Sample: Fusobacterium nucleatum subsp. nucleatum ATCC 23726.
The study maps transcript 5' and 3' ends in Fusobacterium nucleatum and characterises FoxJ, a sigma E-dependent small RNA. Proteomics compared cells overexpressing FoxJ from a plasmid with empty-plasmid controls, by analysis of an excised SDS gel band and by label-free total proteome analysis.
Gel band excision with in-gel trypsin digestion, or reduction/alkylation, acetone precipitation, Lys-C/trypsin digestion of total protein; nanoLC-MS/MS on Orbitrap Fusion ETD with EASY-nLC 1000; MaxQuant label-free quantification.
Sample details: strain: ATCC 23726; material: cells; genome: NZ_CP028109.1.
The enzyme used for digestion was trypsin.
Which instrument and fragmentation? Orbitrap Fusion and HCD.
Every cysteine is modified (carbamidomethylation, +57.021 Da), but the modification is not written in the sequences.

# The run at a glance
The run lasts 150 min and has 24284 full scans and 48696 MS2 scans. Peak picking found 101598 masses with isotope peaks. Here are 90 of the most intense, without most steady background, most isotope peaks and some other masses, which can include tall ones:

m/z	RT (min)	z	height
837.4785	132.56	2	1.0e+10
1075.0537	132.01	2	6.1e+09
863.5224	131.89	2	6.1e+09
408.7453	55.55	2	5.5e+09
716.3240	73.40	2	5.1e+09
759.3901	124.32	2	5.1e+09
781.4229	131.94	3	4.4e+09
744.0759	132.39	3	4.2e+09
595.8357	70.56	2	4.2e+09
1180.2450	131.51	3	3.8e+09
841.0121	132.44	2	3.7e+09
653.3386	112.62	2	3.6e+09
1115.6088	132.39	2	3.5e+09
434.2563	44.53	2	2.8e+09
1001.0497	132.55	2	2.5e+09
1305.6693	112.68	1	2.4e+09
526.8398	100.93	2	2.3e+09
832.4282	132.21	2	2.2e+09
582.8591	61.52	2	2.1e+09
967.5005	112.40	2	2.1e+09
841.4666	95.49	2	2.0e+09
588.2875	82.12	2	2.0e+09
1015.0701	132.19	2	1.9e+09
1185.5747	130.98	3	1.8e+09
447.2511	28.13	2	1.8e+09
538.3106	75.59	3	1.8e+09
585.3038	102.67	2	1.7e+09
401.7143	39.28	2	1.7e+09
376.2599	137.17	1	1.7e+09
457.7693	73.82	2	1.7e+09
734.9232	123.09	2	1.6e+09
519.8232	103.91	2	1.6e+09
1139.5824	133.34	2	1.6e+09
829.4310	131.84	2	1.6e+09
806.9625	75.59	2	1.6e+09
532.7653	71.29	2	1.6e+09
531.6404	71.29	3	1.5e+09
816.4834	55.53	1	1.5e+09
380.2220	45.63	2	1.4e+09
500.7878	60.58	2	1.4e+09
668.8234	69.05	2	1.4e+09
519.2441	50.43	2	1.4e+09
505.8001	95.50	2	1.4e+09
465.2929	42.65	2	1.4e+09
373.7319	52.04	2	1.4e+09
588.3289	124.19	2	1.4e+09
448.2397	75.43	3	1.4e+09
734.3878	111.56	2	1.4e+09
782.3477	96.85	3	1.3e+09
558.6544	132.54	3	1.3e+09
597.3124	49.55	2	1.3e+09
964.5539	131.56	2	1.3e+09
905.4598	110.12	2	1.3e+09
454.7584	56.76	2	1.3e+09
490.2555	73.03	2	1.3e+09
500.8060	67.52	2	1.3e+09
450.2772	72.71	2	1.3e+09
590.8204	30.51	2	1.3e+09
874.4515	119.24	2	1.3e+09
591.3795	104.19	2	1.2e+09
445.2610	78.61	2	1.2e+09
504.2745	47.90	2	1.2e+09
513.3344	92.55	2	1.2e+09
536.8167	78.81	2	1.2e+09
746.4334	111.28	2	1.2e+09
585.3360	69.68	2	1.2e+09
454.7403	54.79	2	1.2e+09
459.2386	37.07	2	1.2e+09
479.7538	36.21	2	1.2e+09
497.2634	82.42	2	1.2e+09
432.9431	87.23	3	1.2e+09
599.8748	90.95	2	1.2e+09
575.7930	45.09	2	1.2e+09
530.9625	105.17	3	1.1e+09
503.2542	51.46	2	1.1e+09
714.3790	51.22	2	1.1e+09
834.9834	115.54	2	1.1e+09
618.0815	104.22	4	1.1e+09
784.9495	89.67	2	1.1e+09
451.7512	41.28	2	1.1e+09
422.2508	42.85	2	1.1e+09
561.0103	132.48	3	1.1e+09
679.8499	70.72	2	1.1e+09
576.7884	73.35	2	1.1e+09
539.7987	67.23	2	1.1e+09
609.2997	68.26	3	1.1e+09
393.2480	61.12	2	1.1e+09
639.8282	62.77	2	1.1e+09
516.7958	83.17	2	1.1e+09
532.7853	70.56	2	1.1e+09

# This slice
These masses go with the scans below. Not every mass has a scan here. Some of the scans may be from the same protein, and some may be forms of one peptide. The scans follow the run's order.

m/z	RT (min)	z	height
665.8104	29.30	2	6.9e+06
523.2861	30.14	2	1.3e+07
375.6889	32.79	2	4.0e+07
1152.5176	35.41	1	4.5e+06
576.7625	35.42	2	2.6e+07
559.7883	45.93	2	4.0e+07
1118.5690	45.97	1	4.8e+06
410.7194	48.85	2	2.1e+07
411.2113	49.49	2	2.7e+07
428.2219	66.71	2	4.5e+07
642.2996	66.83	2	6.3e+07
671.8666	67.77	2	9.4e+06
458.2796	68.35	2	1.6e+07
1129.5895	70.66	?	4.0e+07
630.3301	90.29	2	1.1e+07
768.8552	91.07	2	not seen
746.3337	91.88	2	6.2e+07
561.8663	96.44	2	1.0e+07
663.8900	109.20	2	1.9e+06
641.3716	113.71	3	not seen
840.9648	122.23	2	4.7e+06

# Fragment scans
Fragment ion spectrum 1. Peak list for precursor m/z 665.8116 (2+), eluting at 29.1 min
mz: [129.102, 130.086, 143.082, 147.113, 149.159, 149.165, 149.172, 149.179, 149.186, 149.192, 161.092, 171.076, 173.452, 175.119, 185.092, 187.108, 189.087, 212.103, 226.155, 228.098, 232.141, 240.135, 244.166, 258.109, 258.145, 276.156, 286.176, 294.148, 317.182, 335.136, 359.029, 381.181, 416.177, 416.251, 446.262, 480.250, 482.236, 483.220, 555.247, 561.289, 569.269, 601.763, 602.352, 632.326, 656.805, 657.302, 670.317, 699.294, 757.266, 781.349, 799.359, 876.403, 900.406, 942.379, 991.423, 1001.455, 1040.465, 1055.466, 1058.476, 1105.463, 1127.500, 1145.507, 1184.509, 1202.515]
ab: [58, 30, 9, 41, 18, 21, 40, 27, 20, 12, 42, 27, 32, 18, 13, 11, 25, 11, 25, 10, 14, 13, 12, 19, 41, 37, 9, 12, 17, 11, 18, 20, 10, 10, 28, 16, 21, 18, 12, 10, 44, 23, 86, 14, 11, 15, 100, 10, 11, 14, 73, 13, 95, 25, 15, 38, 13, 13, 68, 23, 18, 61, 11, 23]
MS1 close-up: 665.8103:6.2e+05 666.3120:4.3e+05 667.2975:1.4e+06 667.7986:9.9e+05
Candidates:
#1 KPNDEDAN[Deamidated]GIEK (0.99)
Peak labels: 147.113 y1, 276.156 y2, 446.262 y4, 561.289 y5, 632.326 y6, 876.403 y8, 991.423 y9, 1105.463 y10, 1202.515 y11, 601.763 y11 2+, 226.155 b2, 699.294 b6, 942.379 b9, 1055.466 b10, 1184.509 b11, 129.102 y1-H2O, 130.086 y1-NH3, 258.145 y2-H2O, 656.805 precursor-H2O 2+, 657.302 precursor-NH3 2+

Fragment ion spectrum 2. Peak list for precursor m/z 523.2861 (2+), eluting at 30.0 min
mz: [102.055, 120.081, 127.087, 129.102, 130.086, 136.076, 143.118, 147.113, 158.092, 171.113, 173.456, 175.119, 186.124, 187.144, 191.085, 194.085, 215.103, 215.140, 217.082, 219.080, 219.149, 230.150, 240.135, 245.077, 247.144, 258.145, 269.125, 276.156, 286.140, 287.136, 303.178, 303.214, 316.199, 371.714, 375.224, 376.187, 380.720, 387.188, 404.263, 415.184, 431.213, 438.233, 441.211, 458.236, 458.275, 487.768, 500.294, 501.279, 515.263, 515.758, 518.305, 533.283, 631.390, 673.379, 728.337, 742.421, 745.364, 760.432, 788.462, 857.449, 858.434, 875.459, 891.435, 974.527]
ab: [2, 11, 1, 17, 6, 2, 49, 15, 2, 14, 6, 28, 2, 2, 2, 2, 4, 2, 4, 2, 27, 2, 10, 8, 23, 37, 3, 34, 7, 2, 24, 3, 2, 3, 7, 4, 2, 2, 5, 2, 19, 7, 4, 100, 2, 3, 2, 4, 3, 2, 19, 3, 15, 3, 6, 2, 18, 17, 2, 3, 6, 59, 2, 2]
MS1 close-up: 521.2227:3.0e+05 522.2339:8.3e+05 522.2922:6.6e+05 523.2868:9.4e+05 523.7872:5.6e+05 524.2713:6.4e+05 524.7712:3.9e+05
Candidates:
#1 AVDEINTKR (0.99)
Peak labels: 175.119 y1, 303.214 y2, 404.263 y3, 518.305 y4, 631.390 y5, 316.199 y5 2+, 760.432 y6, 380.720 y6 2+, 875.459 y7, 438.233 y7 2+, 974.527 y8, 487.768 y8 2+, 171.113 b2, 286.140 b3, 415.184 b4, 158.092 y1-NH3, 500.294 y4-H2O, 501.279 y4-NH3, 742.421 y6-H2O, 371.714 y6-H2O 2+, 857.449 y7-H2O, 858.434 y7-NH3, 143.118 a2, 258.145 a3, 387.188 a4, 215.103 internal VD, 217.082 internal DE-CO, 230.150 internal TK, 245.077 internal DE, 102.055 Imm-E

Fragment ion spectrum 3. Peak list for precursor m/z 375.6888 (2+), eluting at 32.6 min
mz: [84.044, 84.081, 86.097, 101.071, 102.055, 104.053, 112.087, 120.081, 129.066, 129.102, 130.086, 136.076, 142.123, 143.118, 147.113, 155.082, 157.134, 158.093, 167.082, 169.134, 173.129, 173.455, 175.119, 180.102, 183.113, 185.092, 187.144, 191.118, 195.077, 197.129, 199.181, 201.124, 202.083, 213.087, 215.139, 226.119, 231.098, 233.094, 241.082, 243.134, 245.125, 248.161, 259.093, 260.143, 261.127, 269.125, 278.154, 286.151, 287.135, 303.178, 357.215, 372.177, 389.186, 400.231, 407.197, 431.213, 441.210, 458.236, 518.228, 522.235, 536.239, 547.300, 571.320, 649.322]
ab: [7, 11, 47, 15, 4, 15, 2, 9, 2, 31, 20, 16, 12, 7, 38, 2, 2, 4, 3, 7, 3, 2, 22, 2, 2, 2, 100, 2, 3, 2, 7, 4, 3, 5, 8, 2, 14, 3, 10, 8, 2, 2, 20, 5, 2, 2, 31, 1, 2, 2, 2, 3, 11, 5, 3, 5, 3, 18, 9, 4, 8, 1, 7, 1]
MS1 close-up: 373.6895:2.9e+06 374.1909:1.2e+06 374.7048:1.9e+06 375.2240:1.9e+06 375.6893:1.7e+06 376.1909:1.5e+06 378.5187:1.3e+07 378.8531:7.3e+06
Candidates: unassigned

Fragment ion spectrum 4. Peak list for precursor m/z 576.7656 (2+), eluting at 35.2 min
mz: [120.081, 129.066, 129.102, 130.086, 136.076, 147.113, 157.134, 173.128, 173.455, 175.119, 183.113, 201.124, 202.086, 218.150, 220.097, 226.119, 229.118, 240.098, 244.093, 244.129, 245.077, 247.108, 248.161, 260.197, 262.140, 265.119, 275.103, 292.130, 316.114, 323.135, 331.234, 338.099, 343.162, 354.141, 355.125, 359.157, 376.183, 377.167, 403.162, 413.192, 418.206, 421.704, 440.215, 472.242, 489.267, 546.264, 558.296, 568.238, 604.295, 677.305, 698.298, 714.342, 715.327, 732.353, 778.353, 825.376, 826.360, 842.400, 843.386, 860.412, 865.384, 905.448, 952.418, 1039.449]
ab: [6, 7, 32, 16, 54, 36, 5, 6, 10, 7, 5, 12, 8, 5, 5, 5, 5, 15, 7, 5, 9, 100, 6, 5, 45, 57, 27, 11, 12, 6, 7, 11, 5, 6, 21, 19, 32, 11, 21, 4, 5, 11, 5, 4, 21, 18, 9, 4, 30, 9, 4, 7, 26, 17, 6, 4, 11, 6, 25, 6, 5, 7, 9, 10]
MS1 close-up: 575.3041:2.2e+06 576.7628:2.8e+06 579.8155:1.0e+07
Candidates:
#1 EYQQDLNDK (0.90)
Peak labels: 147.113 y1, 262.140 y2, 376.183 y3, 489.267 y4, 604.295 y5, 732.353 y6, 860.412 y7, 129.102 y1-H2O, 130.086 y1-NH3, 244.129 y2-H2O, 359.157 y3-NH3, 472.242 y4-NH3, 714.342 y6-H2O, 715.327 y6-NH3, 842.400 y7-H2O, 843.386 y7-NH3, 421.704 y7-H2O 2+, 275.103 b2-H2O, 403.162 b3-H2O, 265.119 a2, 201.124 internal DL-CO, 229.118 internal DL, 244.093 internal QD, 292.130 internal YQ, 343.162 internal DLN, 136.076 Imm-Y

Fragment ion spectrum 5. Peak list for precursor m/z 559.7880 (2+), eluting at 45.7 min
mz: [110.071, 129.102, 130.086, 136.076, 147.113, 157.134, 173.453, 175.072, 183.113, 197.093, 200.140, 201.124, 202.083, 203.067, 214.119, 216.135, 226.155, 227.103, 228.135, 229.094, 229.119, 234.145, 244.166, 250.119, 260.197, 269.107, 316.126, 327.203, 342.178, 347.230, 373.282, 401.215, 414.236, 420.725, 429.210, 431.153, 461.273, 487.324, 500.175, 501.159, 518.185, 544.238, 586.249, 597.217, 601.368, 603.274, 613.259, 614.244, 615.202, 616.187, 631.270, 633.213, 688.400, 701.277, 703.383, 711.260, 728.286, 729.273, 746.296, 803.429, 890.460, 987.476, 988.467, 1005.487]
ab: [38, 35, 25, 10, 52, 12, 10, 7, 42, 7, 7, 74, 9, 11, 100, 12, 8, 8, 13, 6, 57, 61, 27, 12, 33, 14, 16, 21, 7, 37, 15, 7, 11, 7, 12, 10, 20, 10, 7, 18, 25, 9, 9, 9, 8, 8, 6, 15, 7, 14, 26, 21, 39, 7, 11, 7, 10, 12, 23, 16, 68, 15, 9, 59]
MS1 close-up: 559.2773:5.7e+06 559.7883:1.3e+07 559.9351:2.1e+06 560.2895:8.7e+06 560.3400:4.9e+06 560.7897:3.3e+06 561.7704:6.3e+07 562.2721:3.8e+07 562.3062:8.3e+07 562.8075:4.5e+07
Candidates:
#1 IDSDSNNIIK (0.99)
Peak labels: 147.113 y1, 260.197 y2, 373.282 y3, 487.324 y4, 601.368 y5, 688.400 y6, 803.429 y7, 890.460 y8, 1005.487 y9, 229.119 b2, 746.296 b7, 129.102 y1-H2O, 130.086 y1-NH3, 987.476 y9-H2O, 988.467 y9-NH3, 614.244 b6-H2O, 728.286 b7-H2O, 729.273 b7-NH3, 201.124 a2, 175.072 internal DS-CO, 200.140 internal NI-CO, 202.083 internal SN, 203.067 internal DS, 228.135 internal NI, 229.094 internal NN, 316.126 internal SNN, 342.178 internal NNI, 429.210 internal SNNI, 431.153 internal DSNN

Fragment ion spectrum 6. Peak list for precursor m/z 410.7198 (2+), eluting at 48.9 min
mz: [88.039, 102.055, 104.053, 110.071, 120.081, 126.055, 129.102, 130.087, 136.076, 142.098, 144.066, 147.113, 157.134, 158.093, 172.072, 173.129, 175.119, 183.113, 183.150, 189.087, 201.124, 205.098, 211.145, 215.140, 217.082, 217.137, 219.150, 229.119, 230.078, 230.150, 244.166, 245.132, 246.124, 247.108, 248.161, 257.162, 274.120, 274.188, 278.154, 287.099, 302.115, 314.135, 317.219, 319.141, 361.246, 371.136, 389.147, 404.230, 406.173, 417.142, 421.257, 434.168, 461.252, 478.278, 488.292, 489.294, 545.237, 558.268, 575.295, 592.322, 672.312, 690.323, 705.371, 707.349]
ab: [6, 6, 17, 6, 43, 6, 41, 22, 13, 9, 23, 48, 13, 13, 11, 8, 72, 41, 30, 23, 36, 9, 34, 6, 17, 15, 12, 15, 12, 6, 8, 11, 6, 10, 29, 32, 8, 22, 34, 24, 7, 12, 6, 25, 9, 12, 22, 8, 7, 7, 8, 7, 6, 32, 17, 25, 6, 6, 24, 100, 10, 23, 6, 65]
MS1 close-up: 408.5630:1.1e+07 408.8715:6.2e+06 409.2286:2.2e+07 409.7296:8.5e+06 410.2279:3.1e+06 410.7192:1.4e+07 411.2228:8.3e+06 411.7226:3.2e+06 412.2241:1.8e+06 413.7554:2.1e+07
Candidates:
#1 LDNGFVR (0.99)
Peak labels: 175.119 y1, 274.188 y2, 421.257 y3, 478.278 y4, 592.322 y5, 707.349 y6, 229.119 b2, 158.093 y1-NH3, 257.162 y2-NH3, 404.230 y3-NH3, 461.252 y4-NH3, 575.295 y5-NH3, 690.323 y6-NH3, 201.124 a2, 172.072 internal NG, 205.098 internal GF, 230.078 internal DN, 287.099 internal DNG, 319.141 internal NGF, 434.168 internal DNGF, 88.039 Imm-D, 120.081 Imm-F

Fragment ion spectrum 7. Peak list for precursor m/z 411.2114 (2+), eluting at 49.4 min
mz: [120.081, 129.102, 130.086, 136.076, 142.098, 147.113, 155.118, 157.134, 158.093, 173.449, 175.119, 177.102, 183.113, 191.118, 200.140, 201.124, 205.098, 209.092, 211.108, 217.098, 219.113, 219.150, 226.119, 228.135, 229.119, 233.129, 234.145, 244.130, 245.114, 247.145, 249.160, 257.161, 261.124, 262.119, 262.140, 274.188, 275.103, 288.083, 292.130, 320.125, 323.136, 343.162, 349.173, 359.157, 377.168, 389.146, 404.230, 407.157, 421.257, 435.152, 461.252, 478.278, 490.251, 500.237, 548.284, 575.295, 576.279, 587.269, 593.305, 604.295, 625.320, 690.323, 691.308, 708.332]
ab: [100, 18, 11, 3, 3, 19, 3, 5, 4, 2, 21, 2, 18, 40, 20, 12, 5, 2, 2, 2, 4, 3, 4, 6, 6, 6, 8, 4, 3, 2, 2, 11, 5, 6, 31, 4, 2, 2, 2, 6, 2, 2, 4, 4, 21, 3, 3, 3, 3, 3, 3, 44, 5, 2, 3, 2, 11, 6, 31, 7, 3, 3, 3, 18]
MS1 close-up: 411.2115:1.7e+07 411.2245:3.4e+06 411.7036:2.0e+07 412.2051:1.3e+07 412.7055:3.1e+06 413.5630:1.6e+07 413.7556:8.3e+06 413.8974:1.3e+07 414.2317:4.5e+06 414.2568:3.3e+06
Compared with scan 6, the neutral mass is about 0.98 Da heavier. Shared peaks include that scan's b2, y1, y2, y3 and y4. Moved by the same mass: scan 6's y5 to 593.305, y6 to 708.332.
Candidates:
#1 LDN[Deamidated]GFVR (0.99)
Peak labels: 175.119 y1, 274.188 y2, 421.257 y3, 478.278 y4, 593.305 y5, 708.332 y6, 229.119 b2, 158.093 y1-NH3, 257.161 y2-NH3, 404.230 y3-NH3, 461.252 y4-NH3, 576.279 y5-NH3, 690.323 y6-H2O, 691.308 y6-NH3, 211.108 b2-H2O, 201.124 a2, 177.102 internal GF-CO, 205.098 internal GF, 219.150 internal FV-CO, 247.145 internal FV, 288.083 internal DN[Deamidated]G, 320.125 internal N[Deamidated]GF, 435.152 internal DN[Deamidated]GF, 120.081 Imm-F

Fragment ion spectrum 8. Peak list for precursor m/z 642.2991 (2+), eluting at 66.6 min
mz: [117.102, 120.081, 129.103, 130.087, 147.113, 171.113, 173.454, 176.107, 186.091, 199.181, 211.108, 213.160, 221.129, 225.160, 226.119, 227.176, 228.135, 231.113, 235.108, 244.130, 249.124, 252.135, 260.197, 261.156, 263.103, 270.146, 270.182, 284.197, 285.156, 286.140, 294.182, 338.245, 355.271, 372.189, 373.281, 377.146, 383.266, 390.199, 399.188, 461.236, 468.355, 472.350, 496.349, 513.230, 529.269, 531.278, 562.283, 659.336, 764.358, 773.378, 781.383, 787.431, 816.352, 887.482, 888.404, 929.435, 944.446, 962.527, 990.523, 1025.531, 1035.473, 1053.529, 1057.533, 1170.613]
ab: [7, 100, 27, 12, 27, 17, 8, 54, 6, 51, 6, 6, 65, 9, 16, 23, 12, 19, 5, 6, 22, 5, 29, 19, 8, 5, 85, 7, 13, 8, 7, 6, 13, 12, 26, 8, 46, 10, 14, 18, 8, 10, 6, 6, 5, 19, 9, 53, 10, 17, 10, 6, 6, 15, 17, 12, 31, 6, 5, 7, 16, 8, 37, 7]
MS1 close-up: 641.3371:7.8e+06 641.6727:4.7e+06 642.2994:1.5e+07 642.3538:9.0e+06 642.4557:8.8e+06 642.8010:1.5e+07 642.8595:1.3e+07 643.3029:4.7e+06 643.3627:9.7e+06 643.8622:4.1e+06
Candidates:
#1 FTFDNPTAENK (0.99)
Peak labels: 147.113 y1, 261.156 y2, 390.199 y3, 461.236 y4, 562.283 y5, 659.336 y6, 773.378 y7, 888.404 y8, 1035.473 y9, 249.124 b2, 129.103 y1-H2O, 130.087 y1-NH3, 244.130 y2-NH3, 372.189 y3-H2O, 231.113 b2-H2O, 221.129 a2, 252.135 internal PTA-H2O, 270.146 internal PTA, 377.146 internal FDN, 399.188 internal PTAE, 513.230 internal PTAEN, 120.081 Imm-F
Looks chimeric with: IIIYSRDEFK/2 at m/z 642.35, with 227.176 b2, 294.182 y2, 781.383 y6, 944.446 y7, 990.523 b8, 1057.533 y8, 1170.613 y9

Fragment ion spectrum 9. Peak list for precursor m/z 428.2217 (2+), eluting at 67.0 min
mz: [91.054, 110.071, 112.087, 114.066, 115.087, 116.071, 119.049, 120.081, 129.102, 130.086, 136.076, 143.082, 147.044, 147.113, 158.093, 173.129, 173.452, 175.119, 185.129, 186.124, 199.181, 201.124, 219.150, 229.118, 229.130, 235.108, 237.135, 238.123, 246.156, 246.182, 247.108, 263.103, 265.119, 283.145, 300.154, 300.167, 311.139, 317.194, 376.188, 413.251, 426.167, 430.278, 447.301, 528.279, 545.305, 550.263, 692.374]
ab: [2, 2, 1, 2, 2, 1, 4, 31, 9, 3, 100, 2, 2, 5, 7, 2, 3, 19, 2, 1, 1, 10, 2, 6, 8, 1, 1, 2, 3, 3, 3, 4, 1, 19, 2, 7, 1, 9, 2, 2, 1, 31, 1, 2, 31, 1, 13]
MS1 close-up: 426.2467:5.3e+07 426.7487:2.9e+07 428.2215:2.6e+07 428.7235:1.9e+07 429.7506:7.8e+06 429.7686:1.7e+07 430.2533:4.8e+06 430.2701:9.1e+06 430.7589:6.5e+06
Candidates:
#1 YFDIAAR (0.99)
Peak labels: 175.119 y1, 246.156 y2, 317.194 y3, 430.278 y4, 545.305 y5, 692.374 y6, 311.139 b2, 426.167 b3, 158.093 y1-NH3, 229.130 y2-NH3, 300.167 y3-NH3, 413.251 y4-NH3, 528.279 y5-NH3, 283.145 a2, 115.087 internal AA-CO, 143.082 internal AA, 185.129 internal IA, 201.124 internal DI-CO, 229.118 internal DI, 235.108 internal FD-CO, 263.103 internal FD, 300.154 internal DIA, 376.188 internal FDI, 112.087 Imm-R-NH3, 120.081 Imm-F, 136.076 Imm-Y

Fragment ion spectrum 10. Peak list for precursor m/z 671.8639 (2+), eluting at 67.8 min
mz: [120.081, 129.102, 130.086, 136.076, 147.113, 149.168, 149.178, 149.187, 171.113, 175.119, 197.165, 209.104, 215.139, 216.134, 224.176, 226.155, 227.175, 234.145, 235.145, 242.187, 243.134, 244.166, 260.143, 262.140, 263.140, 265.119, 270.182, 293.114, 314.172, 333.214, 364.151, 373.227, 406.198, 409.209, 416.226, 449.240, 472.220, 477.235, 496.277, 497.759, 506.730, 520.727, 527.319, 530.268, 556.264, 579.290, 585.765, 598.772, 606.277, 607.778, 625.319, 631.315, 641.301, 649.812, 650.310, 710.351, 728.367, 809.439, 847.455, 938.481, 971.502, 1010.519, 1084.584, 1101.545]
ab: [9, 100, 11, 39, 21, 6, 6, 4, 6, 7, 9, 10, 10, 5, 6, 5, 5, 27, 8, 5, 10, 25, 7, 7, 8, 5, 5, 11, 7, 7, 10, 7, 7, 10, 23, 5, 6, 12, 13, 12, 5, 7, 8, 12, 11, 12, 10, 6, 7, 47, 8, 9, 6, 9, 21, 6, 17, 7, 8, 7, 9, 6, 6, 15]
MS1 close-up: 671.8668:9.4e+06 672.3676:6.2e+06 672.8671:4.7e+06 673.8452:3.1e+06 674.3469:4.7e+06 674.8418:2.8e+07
Candidates:
#1 KLYEAIEYVSK (0.99)
Peak labels: 147.113 y1, 234.145 y2, 333.214 y3, 496.277 y4, 625.319 y5, 809.439 y7, 938.481 y8, 1101.545 y9, 242.187 b2, 847.455 b7, 1010.519 b8, 129.102 y1-H2O, 130.086 y1-NH3, 216.134 y2-H2O, 224.176 b2-H2O, 314.172 internal EAI, 364.151 internal YEA, 406.198 internal LYE, 477.235 internal LYEA, 136.076 Imm-Y

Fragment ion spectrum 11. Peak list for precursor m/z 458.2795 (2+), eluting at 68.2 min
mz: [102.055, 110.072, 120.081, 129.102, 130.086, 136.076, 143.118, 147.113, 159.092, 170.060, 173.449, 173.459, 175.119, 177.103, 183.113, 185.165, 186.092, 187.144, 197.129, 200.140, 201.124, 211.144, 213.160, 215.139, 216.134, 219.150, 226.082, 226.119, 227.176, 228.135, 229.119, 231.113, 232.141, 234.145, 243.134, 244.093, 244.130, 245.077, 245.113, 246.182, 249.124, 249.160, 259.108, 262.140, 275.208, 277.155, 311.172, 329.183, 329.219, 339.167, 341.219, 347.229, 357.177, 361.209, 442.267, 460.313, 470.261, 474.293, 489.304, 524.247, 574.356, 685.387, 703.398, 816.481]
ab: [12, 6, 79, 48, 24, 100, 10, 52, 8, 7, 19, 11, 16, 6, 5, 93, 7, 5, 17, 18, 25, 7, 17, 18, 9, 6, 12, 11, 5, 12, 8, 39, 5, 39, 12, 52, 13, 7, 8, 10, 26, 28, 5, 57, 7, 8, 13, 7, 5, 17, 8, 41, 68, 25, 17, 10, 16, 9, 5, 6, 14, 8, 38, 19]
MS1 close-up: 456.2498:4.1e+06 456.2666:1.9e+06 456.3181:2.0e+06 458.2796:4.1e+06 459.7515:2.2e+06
Candidates:
#1 VLENILSK (0.99)
Peak labels: 147.113 y1, 234.145 y2, 347.229 y3, 460.313 y4, 574.356 y5, 703.398 y6, 816.481 y7, 213.160 b2, 129.102 y1-H2O, 130.086 y1-NH3, 216.134 y2-H2O, 329.219 y3-H2O, 685.387 y6-H2O, 185.165 a2, 339.167 internal LEN-H2O, 341.219 internal NIL, 357.177 internal LEN, 470.261 internal LENI, 102.055 Imm-E

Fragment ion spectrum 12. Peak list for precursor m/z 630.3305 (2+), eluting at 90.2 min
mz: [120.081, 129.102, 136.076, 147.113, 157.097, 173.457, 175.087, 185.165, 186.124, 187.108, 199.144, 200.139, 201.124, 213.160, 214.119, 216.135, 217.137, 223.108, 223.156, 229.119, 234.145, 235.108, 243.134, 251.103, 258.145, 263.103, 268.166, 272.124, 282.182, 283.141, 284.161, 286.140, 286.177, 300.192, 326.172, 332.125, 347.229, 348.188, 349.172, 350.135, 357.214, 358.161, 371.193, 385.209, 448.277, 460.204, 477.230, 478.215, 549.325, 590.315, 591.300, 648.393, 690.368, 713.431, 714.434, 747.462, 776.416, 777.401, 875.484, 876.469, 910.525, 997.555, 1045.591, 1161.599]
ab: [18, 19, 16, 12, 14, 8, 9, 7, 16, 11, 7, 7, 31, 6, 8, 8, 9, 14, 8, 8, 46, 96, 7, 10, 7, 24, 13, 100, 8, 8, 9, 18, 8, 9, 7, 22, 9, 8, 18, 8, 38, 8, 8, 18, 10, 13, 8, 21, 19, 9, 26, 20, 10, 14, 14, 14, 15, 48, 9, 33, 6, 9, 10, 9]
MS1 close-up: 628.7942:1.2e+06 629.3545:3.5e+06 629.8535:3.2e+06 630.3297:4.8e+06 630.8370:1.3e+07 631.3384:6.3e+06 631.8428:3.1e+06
Candidates:
#1 DFSYVVTTISK (0.99)
Peak labels: 147.113 y1, 234.145 y2, 347.229 y3, 448.277 y4, 549.325 y5, 648.393 y6, 747.462 y7, 910.525 y8, 997.555 y9, 263.103 b2, 350.135 b3, 129.102 y1-H2O, 216.135 y2-H2O, 332.125 b3-H2O, 235.108 a2, 282.182 internal VVT-H2O, 300.192 internal VVT, 120.081 Imm-F, 136.076 Imm-Y
Looks chimeric with: VGDIVSVIENSK/2 at m/z 630.35, with 157.097 b2, 272.124 b3, 348.188 y3, 385.209 b4, 477.230 y4, 590.315 y5, 776.416 y7, 875.484 y8

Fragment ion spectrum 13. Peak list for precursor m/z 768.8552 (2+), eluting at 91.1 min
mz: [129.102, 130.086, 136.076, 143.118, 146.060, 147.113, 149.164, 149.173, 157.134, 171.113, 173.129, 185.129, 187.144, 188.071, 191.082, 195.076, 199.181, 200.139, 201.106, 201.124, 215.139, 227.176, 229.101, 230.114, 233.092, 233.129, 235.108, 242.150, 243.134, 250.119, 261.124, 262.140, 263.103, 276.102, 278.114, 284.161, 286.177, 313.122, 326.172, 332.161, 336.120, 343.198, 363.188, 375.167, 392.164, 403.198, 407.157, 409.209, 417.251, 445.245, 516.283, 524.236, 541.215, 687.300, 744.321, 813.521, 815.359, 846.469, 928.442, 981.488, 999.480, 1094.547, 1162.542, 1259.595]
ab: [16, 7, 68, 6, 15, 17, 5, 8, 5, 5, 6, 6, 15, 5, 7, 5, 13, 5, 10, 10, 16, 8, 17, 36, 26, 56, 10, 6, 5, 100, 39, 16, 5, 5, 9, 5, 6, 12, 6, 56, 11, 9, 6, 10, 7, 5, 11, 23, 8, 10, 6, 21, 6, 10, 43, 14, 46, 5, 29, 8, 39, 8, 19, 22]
Candidates:
#1 NYPYALAGYDFDK (0.99)
Peak labels: 147.113 y1, 262.140 y2, 409.209 y3, 524.236 y4, 687.300 y5, 744.321 y6, 815.359 y7, 928.442 y8, 999.480 y9, 1162.542 y10, 1259.595 y11, 278.114 b2, 375.167 b3, 129.102 y1-H2O, 130.086 y1-NH3, 250.119 a2, 157.134 internal AL-CO, 185.129 internal AL, 233.129 internal YP-CO, 235.108 internal YA, 242.150 internal LAG, 261.124 internal YP, 263.103 internal DF, 332.161 internal PYA, 336.120 internal GYD, 407.157 internal AGYD, 445.245 internal PYAL, 516.283 internal PYALA, 136.076 Imm-Y

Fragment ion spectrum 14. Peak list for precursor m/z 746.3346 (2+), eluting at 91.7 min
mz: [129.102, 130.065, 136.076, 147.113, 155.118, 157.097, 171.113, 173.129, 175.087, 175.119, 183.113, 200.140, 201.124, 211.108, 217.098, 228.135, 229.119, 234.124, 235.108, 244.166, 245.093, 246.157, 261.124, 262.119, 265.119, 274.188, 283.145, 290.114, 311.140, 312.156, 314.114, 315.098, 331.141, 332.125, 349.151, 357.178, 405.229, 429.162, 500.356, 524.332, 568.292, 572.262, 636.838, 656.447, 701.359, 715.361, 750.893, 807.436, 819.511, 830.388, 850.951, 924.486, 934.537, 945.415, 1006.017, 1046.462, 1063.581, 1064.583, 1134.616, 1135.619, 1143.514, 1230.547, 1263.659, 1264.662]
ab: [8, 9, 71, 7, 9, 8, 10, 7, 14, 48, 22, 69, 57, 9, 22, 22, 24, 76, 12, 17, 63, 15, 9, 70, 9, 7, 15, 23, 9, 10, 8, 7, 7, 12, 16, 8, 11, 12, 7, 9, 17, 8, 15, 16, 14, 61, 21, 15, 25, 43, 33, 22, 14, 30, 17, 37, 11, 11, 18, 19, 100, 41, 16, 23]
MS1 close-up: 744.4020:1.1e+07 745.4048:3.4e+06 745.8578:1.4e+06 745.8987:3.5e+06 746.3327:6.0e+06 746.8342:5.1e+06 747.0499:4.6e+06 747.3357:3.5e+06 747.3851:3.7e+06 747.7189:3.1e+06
Candidates:
#1 NFSPTDDFYMVR (0.99)
Peak labels: 175.119 y1, 274.188 y2, 405.229 y3, 568.292 y4, 715.361 y5, 830.388 y6, 945.415 y7, 1046.462 y8, 1143.514 y9, 572.262 y9 2+, 1230.547 y10, 262.119 b2, 349.151 b3, 245.093 b2-NH3, 331.141 b3-H2O, 332.125 b3-NH3, 234.124 a2, 217.098 internal FS-H2O, 235.108 internal FS, 283.145 internal FY-CO, 311.140 internal FY, 429.162 internal PTDD, 136.076 Imm-Y

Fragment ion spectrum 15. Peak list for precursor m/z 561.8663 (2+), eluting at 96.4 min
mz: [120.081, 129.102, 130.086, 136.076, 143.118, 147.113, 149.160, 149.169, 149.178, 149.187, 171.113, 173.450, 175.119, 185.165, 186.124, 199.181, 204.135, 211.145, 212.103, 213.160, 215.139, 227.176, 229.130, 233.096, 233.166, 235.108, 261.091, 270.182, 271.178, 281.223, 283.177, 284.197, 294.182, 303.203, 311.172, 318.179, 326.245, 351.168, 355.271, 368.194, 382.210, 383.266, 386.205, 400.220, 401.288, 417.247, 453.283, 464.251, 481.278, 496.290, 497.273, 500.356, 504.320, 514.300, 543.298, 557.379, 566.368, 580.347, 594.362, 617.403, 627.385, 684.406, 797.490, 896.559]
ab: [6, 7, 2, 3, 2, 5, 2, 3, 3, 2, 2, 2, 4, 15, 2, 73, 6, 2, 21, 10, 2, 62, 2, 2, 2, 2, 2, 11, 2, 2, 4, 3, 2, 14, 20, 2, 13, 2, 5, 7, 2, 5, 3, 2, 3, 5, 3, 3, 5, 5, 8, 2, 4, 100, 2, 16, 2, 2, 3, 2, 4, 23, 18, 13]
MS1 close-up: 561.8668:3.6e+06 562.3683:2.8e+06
Candidates:
#1 IIVLGIPNVGK (0.99)
Peak labels: 147.113 y1, 204.135 y2, 303.203 y3, 417.247 y4, 514.300 y5, 627.385 y6, 684.406 y7, 797.490 y8, 896.559 y9, 227.176 b2, 326.245 b3, 129.102 y1-H2O, 130.086 y1-NH3, 186.124 y2-H2O, 400.220 y4-NH3, 497.273 y5-NH3, 199.181 a2, 143.118 internal LG-CO, 171.113 internal LG, 185.165 internal IV-CO, 211.145 internal IP, 212.103 internal PN, 213.160 internal IV, 270.182 internal VLG, 284.197 internal LGI, 311.172 internal PNV, 368.194 internal PNVG, 382.210 internal GIPN, 383.266 internal IVLG

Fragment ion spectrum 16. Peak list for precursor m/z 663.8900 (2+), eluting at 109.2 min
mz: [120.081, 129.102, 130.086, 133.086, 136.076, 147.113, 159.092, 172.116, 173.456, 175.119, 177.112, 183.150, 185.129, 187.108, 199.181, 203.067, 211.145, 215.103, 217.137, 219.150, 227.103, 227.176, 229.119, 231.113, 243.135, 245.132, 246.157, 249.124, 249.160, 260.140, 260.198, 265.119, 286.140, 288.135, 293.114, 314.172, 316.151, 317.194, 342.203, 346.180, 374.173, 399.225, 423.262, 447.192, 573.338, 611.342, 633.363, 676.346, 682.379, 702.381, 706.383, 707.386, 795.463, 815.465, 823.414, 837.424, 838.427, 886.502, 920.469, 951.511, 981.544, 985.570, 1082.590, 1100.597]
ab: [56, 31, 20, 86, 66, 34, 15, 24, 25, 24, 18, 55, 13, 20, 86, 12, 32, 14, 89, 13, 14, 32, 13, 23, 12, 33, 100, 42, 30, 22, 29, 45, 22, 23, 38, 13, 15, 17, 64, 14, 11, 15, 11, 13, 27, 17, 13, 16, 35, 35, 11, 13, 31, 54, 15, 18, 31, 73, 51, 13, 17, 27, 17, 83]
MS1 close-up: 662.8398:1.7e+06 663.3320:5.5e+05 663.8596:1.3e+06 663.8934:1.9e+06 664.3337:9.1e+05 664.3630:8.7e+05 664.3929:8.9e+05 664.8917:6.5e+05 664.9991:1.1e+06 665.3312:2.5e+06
Candidates:
#1 LIDVALEIVDAR (0.90)
Peak labels: 175.119 y1, 246.157 y2, 573.338 y5, 702.381 y6, 815.465 y7, 886.502 y8, 985.570 y9, 1100.597 y10, 227.176 b2, 342.203 b3, 1082.590 y10-H2O, 423.262 b4-H2O, 199.181 a2, 286.140 internal DVA, 314.172 internal ALE, 399.225 internal IDVA

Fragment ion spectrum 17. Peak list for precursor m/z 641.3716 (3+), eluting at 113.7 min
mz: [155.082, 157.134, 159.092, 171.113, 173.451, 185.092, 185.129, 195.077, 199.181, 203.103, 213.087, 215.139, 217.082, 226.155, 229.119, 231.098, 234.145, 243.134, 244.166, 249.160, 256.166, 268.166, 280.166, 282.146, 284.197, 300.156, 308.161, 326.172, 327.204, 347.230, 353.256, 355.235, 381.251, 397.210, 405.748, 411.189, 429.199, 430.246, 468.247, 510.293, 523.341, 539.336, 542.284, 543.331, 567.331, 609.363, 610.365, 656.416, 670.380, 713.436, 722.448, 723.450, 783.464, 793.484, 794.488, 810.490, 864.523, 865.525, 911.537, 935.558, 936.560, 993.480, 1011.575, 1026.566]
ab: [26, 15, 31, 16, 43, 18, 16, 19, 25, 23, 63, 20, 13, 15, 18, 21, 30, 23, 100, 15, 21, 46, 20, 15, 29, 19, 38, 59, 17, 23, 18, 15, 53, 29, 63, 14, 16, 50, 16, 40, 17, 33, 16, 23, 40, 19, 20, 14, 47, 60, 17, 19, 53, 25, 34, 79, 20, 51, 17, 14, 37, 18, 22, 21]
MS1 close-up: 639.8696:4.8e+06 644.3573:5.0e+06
Candidates:
#1 IKEGIELLDTPGILWPK (0.99)
Peak labels: 244.166 y2, 430.246 y3, 543.331 y4, 656.416 y5, 713.436 y6, 810.490 y7, 405.748 y7 2+, 911.537 y8, 1026.566 y9, 670.380 b6, 783.464 b7, 1011.575 b9, 226.155 y2-H2O, 268.166 internal PGI, 282.146 internal EGI-H2O, 284.197 internal GIL, 300.156 internal EGI, 381.251 internal PGIL, 429.199 internal EGIE, 567.331 internal PGILW, 159.092 Imm-W
Looks chimeric with: ETLAAALVYLSK/2 at m/z 639.87, with 231.098 b2, 234.145 y2, 347.230 y3, 510.293 y4, 609.363 y5, 722.448 y6, 793.484 y7, 864.523 y8, 935.558 y9

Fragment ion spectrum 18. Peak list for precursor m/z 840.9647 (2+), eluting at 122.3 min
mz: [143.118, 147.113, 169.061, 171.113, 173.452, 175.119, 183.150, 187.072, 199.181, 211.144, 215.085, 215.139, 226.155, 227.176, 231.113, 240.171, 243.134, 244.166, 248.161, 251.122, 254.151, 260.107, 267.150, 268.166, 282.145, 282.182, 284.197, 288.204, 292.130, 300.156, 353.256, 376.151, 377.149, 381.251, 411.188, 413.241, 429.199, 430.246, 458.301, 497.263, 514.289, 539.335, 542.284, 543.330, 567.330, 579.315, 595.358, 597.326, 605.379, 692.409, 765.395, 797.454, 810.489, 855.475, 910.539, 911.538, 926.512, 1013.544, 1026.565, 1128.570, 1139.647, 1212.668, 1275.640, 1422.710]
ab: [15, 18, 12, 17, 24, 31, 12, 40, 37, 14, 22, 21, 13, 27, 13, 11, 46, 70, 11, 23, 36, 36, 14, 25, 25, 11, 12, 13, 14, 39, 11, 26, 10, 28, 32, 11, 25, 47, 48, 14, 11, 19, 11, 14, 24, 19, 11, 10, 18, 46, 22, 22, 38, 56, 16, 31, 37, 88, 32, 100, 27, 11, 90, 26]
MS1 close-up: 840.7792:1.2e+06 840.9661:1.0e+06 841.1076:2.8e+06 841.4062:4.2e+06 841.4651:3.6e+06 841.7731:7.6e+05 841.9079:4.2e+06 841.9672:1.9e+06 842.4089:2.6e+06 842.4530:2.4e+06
Against scan 17, this peptide measures about 241.18 Da lighter. The peaks in common include that scan's y2, y3, y4, y7, y8 and y9. Shifted by that mass: scan 17's b6 to 429.199 (b4 here), b7 to 542.284 (b5 here).
Candidates:
#1 EGIELLDTPGILWPK (0.99)
Peak labels: 147.113 y1, 244.166 y2, 430.246 y3, 543.330 y4, 810.489 y7, 911.538 y8, 1026.565 y9, 1139.647 y10, 187.072 b2, 300.156 b3, 429.199 b4, 542.284 b5, 226.155 y2-H2O, 169.061 b2-H2O, 282.145 b3-H2O, 411.188 b4-H2O, 514.289 a5, 268.166 internal PGI, 284.197 internal GIL, 381.251 internal PGIL, 413.241 internal GIEL, 567.330 internal PGILW
Looks chimeric with: GAMFFDSAYSFGIIR/2 at m/z 841.41, with 175.119 y1, 260.107 b3, 288.204 y2, 605.379 y5, 692.409 y6, 855.475 y7, 926.512 y8, 1013.544 y9, 1128.570 y10, 1275.640 y11, 1422.710 y12

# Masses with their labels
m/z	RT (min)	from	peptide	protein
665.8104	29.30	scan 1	KPNDEDAN[Deamidated]GIEK	YARHG domain-containing protein (D5RDF3)
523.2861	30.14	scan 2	AVDEINTKR	YARHG domain-containing protein (D5RDF3)
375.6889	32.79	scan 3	no label	-
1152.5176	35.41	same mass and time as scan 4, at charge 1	EYQQDLNDK	YARHG domain-containing protein (D5RDF3)
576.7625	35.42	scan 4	EYQQDLNDK	YARHG domain-containing protein (D5RDF3)
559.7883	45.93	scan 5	IDSDSNNIIK	YARHG domain-containing protein (D5RDF3)
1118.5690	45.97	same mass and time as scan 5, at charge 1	IDSDSNNIIK	YARHG domain-containing protein (D5RDF3)
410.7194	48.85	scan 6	LDNGFVR	YARHG domain-containing protein (D5RDF3)
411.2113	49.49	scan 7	LDN[Deamidated]GFVR	YARHG domain-containing protein (D5RDF3)
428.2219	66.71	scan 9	YFDIAAR	YARHG domain-containing protein (D5RDF3)
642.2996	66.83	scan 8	FTFDNPTAENK	YARHG domain-containing protein (D5RDF3)
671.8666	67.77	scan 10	KLYEAIEYVSK	ylqF
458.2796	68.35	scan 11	VLENILSK	ylqF
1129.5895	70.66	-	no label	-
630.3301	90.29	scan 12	DFSYVVTTISK	YARHG domain-containing protein (D5RDF3)
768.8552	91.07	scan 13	NYPYALAGYDFDK	YARHG domain-containing protein (D5RDF3)
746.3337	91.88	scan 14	NFSPTDDFYMVR	YARHG domain-containing protein (D5RDF3)
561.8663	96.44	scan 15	IIVLGIPNVGK	ylqF
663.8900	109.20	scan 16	LIDVALEIVDAR	ylqF
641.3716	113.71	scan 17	IKEGIELLDTPGILWPK	ylqF
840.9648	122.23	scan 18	EGIELLDTPGILWPK	ylqF

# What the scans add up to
- Scans 1, 2, 4, 5, 6, 7, 8, 9, 12, 13 and 14: 10 peptides of YARHG domain-containing protein (HMPREF0397_1238, D5RDF3). These scans cover residues 66-76, 181-191, 242-253, 261-267, 272-283, 308-314, 326-334, 341-353 and 375-393 of its 395 residues.
- Scans 10, 11, 15, 16, 17 and 18: 6 peptides of Ribosome biogenesis GTPase A (ylqF, D5RD51). These scans cover residues 26-37, 100-110, 128-138, 168-184 and 242-249 of its 289 residues.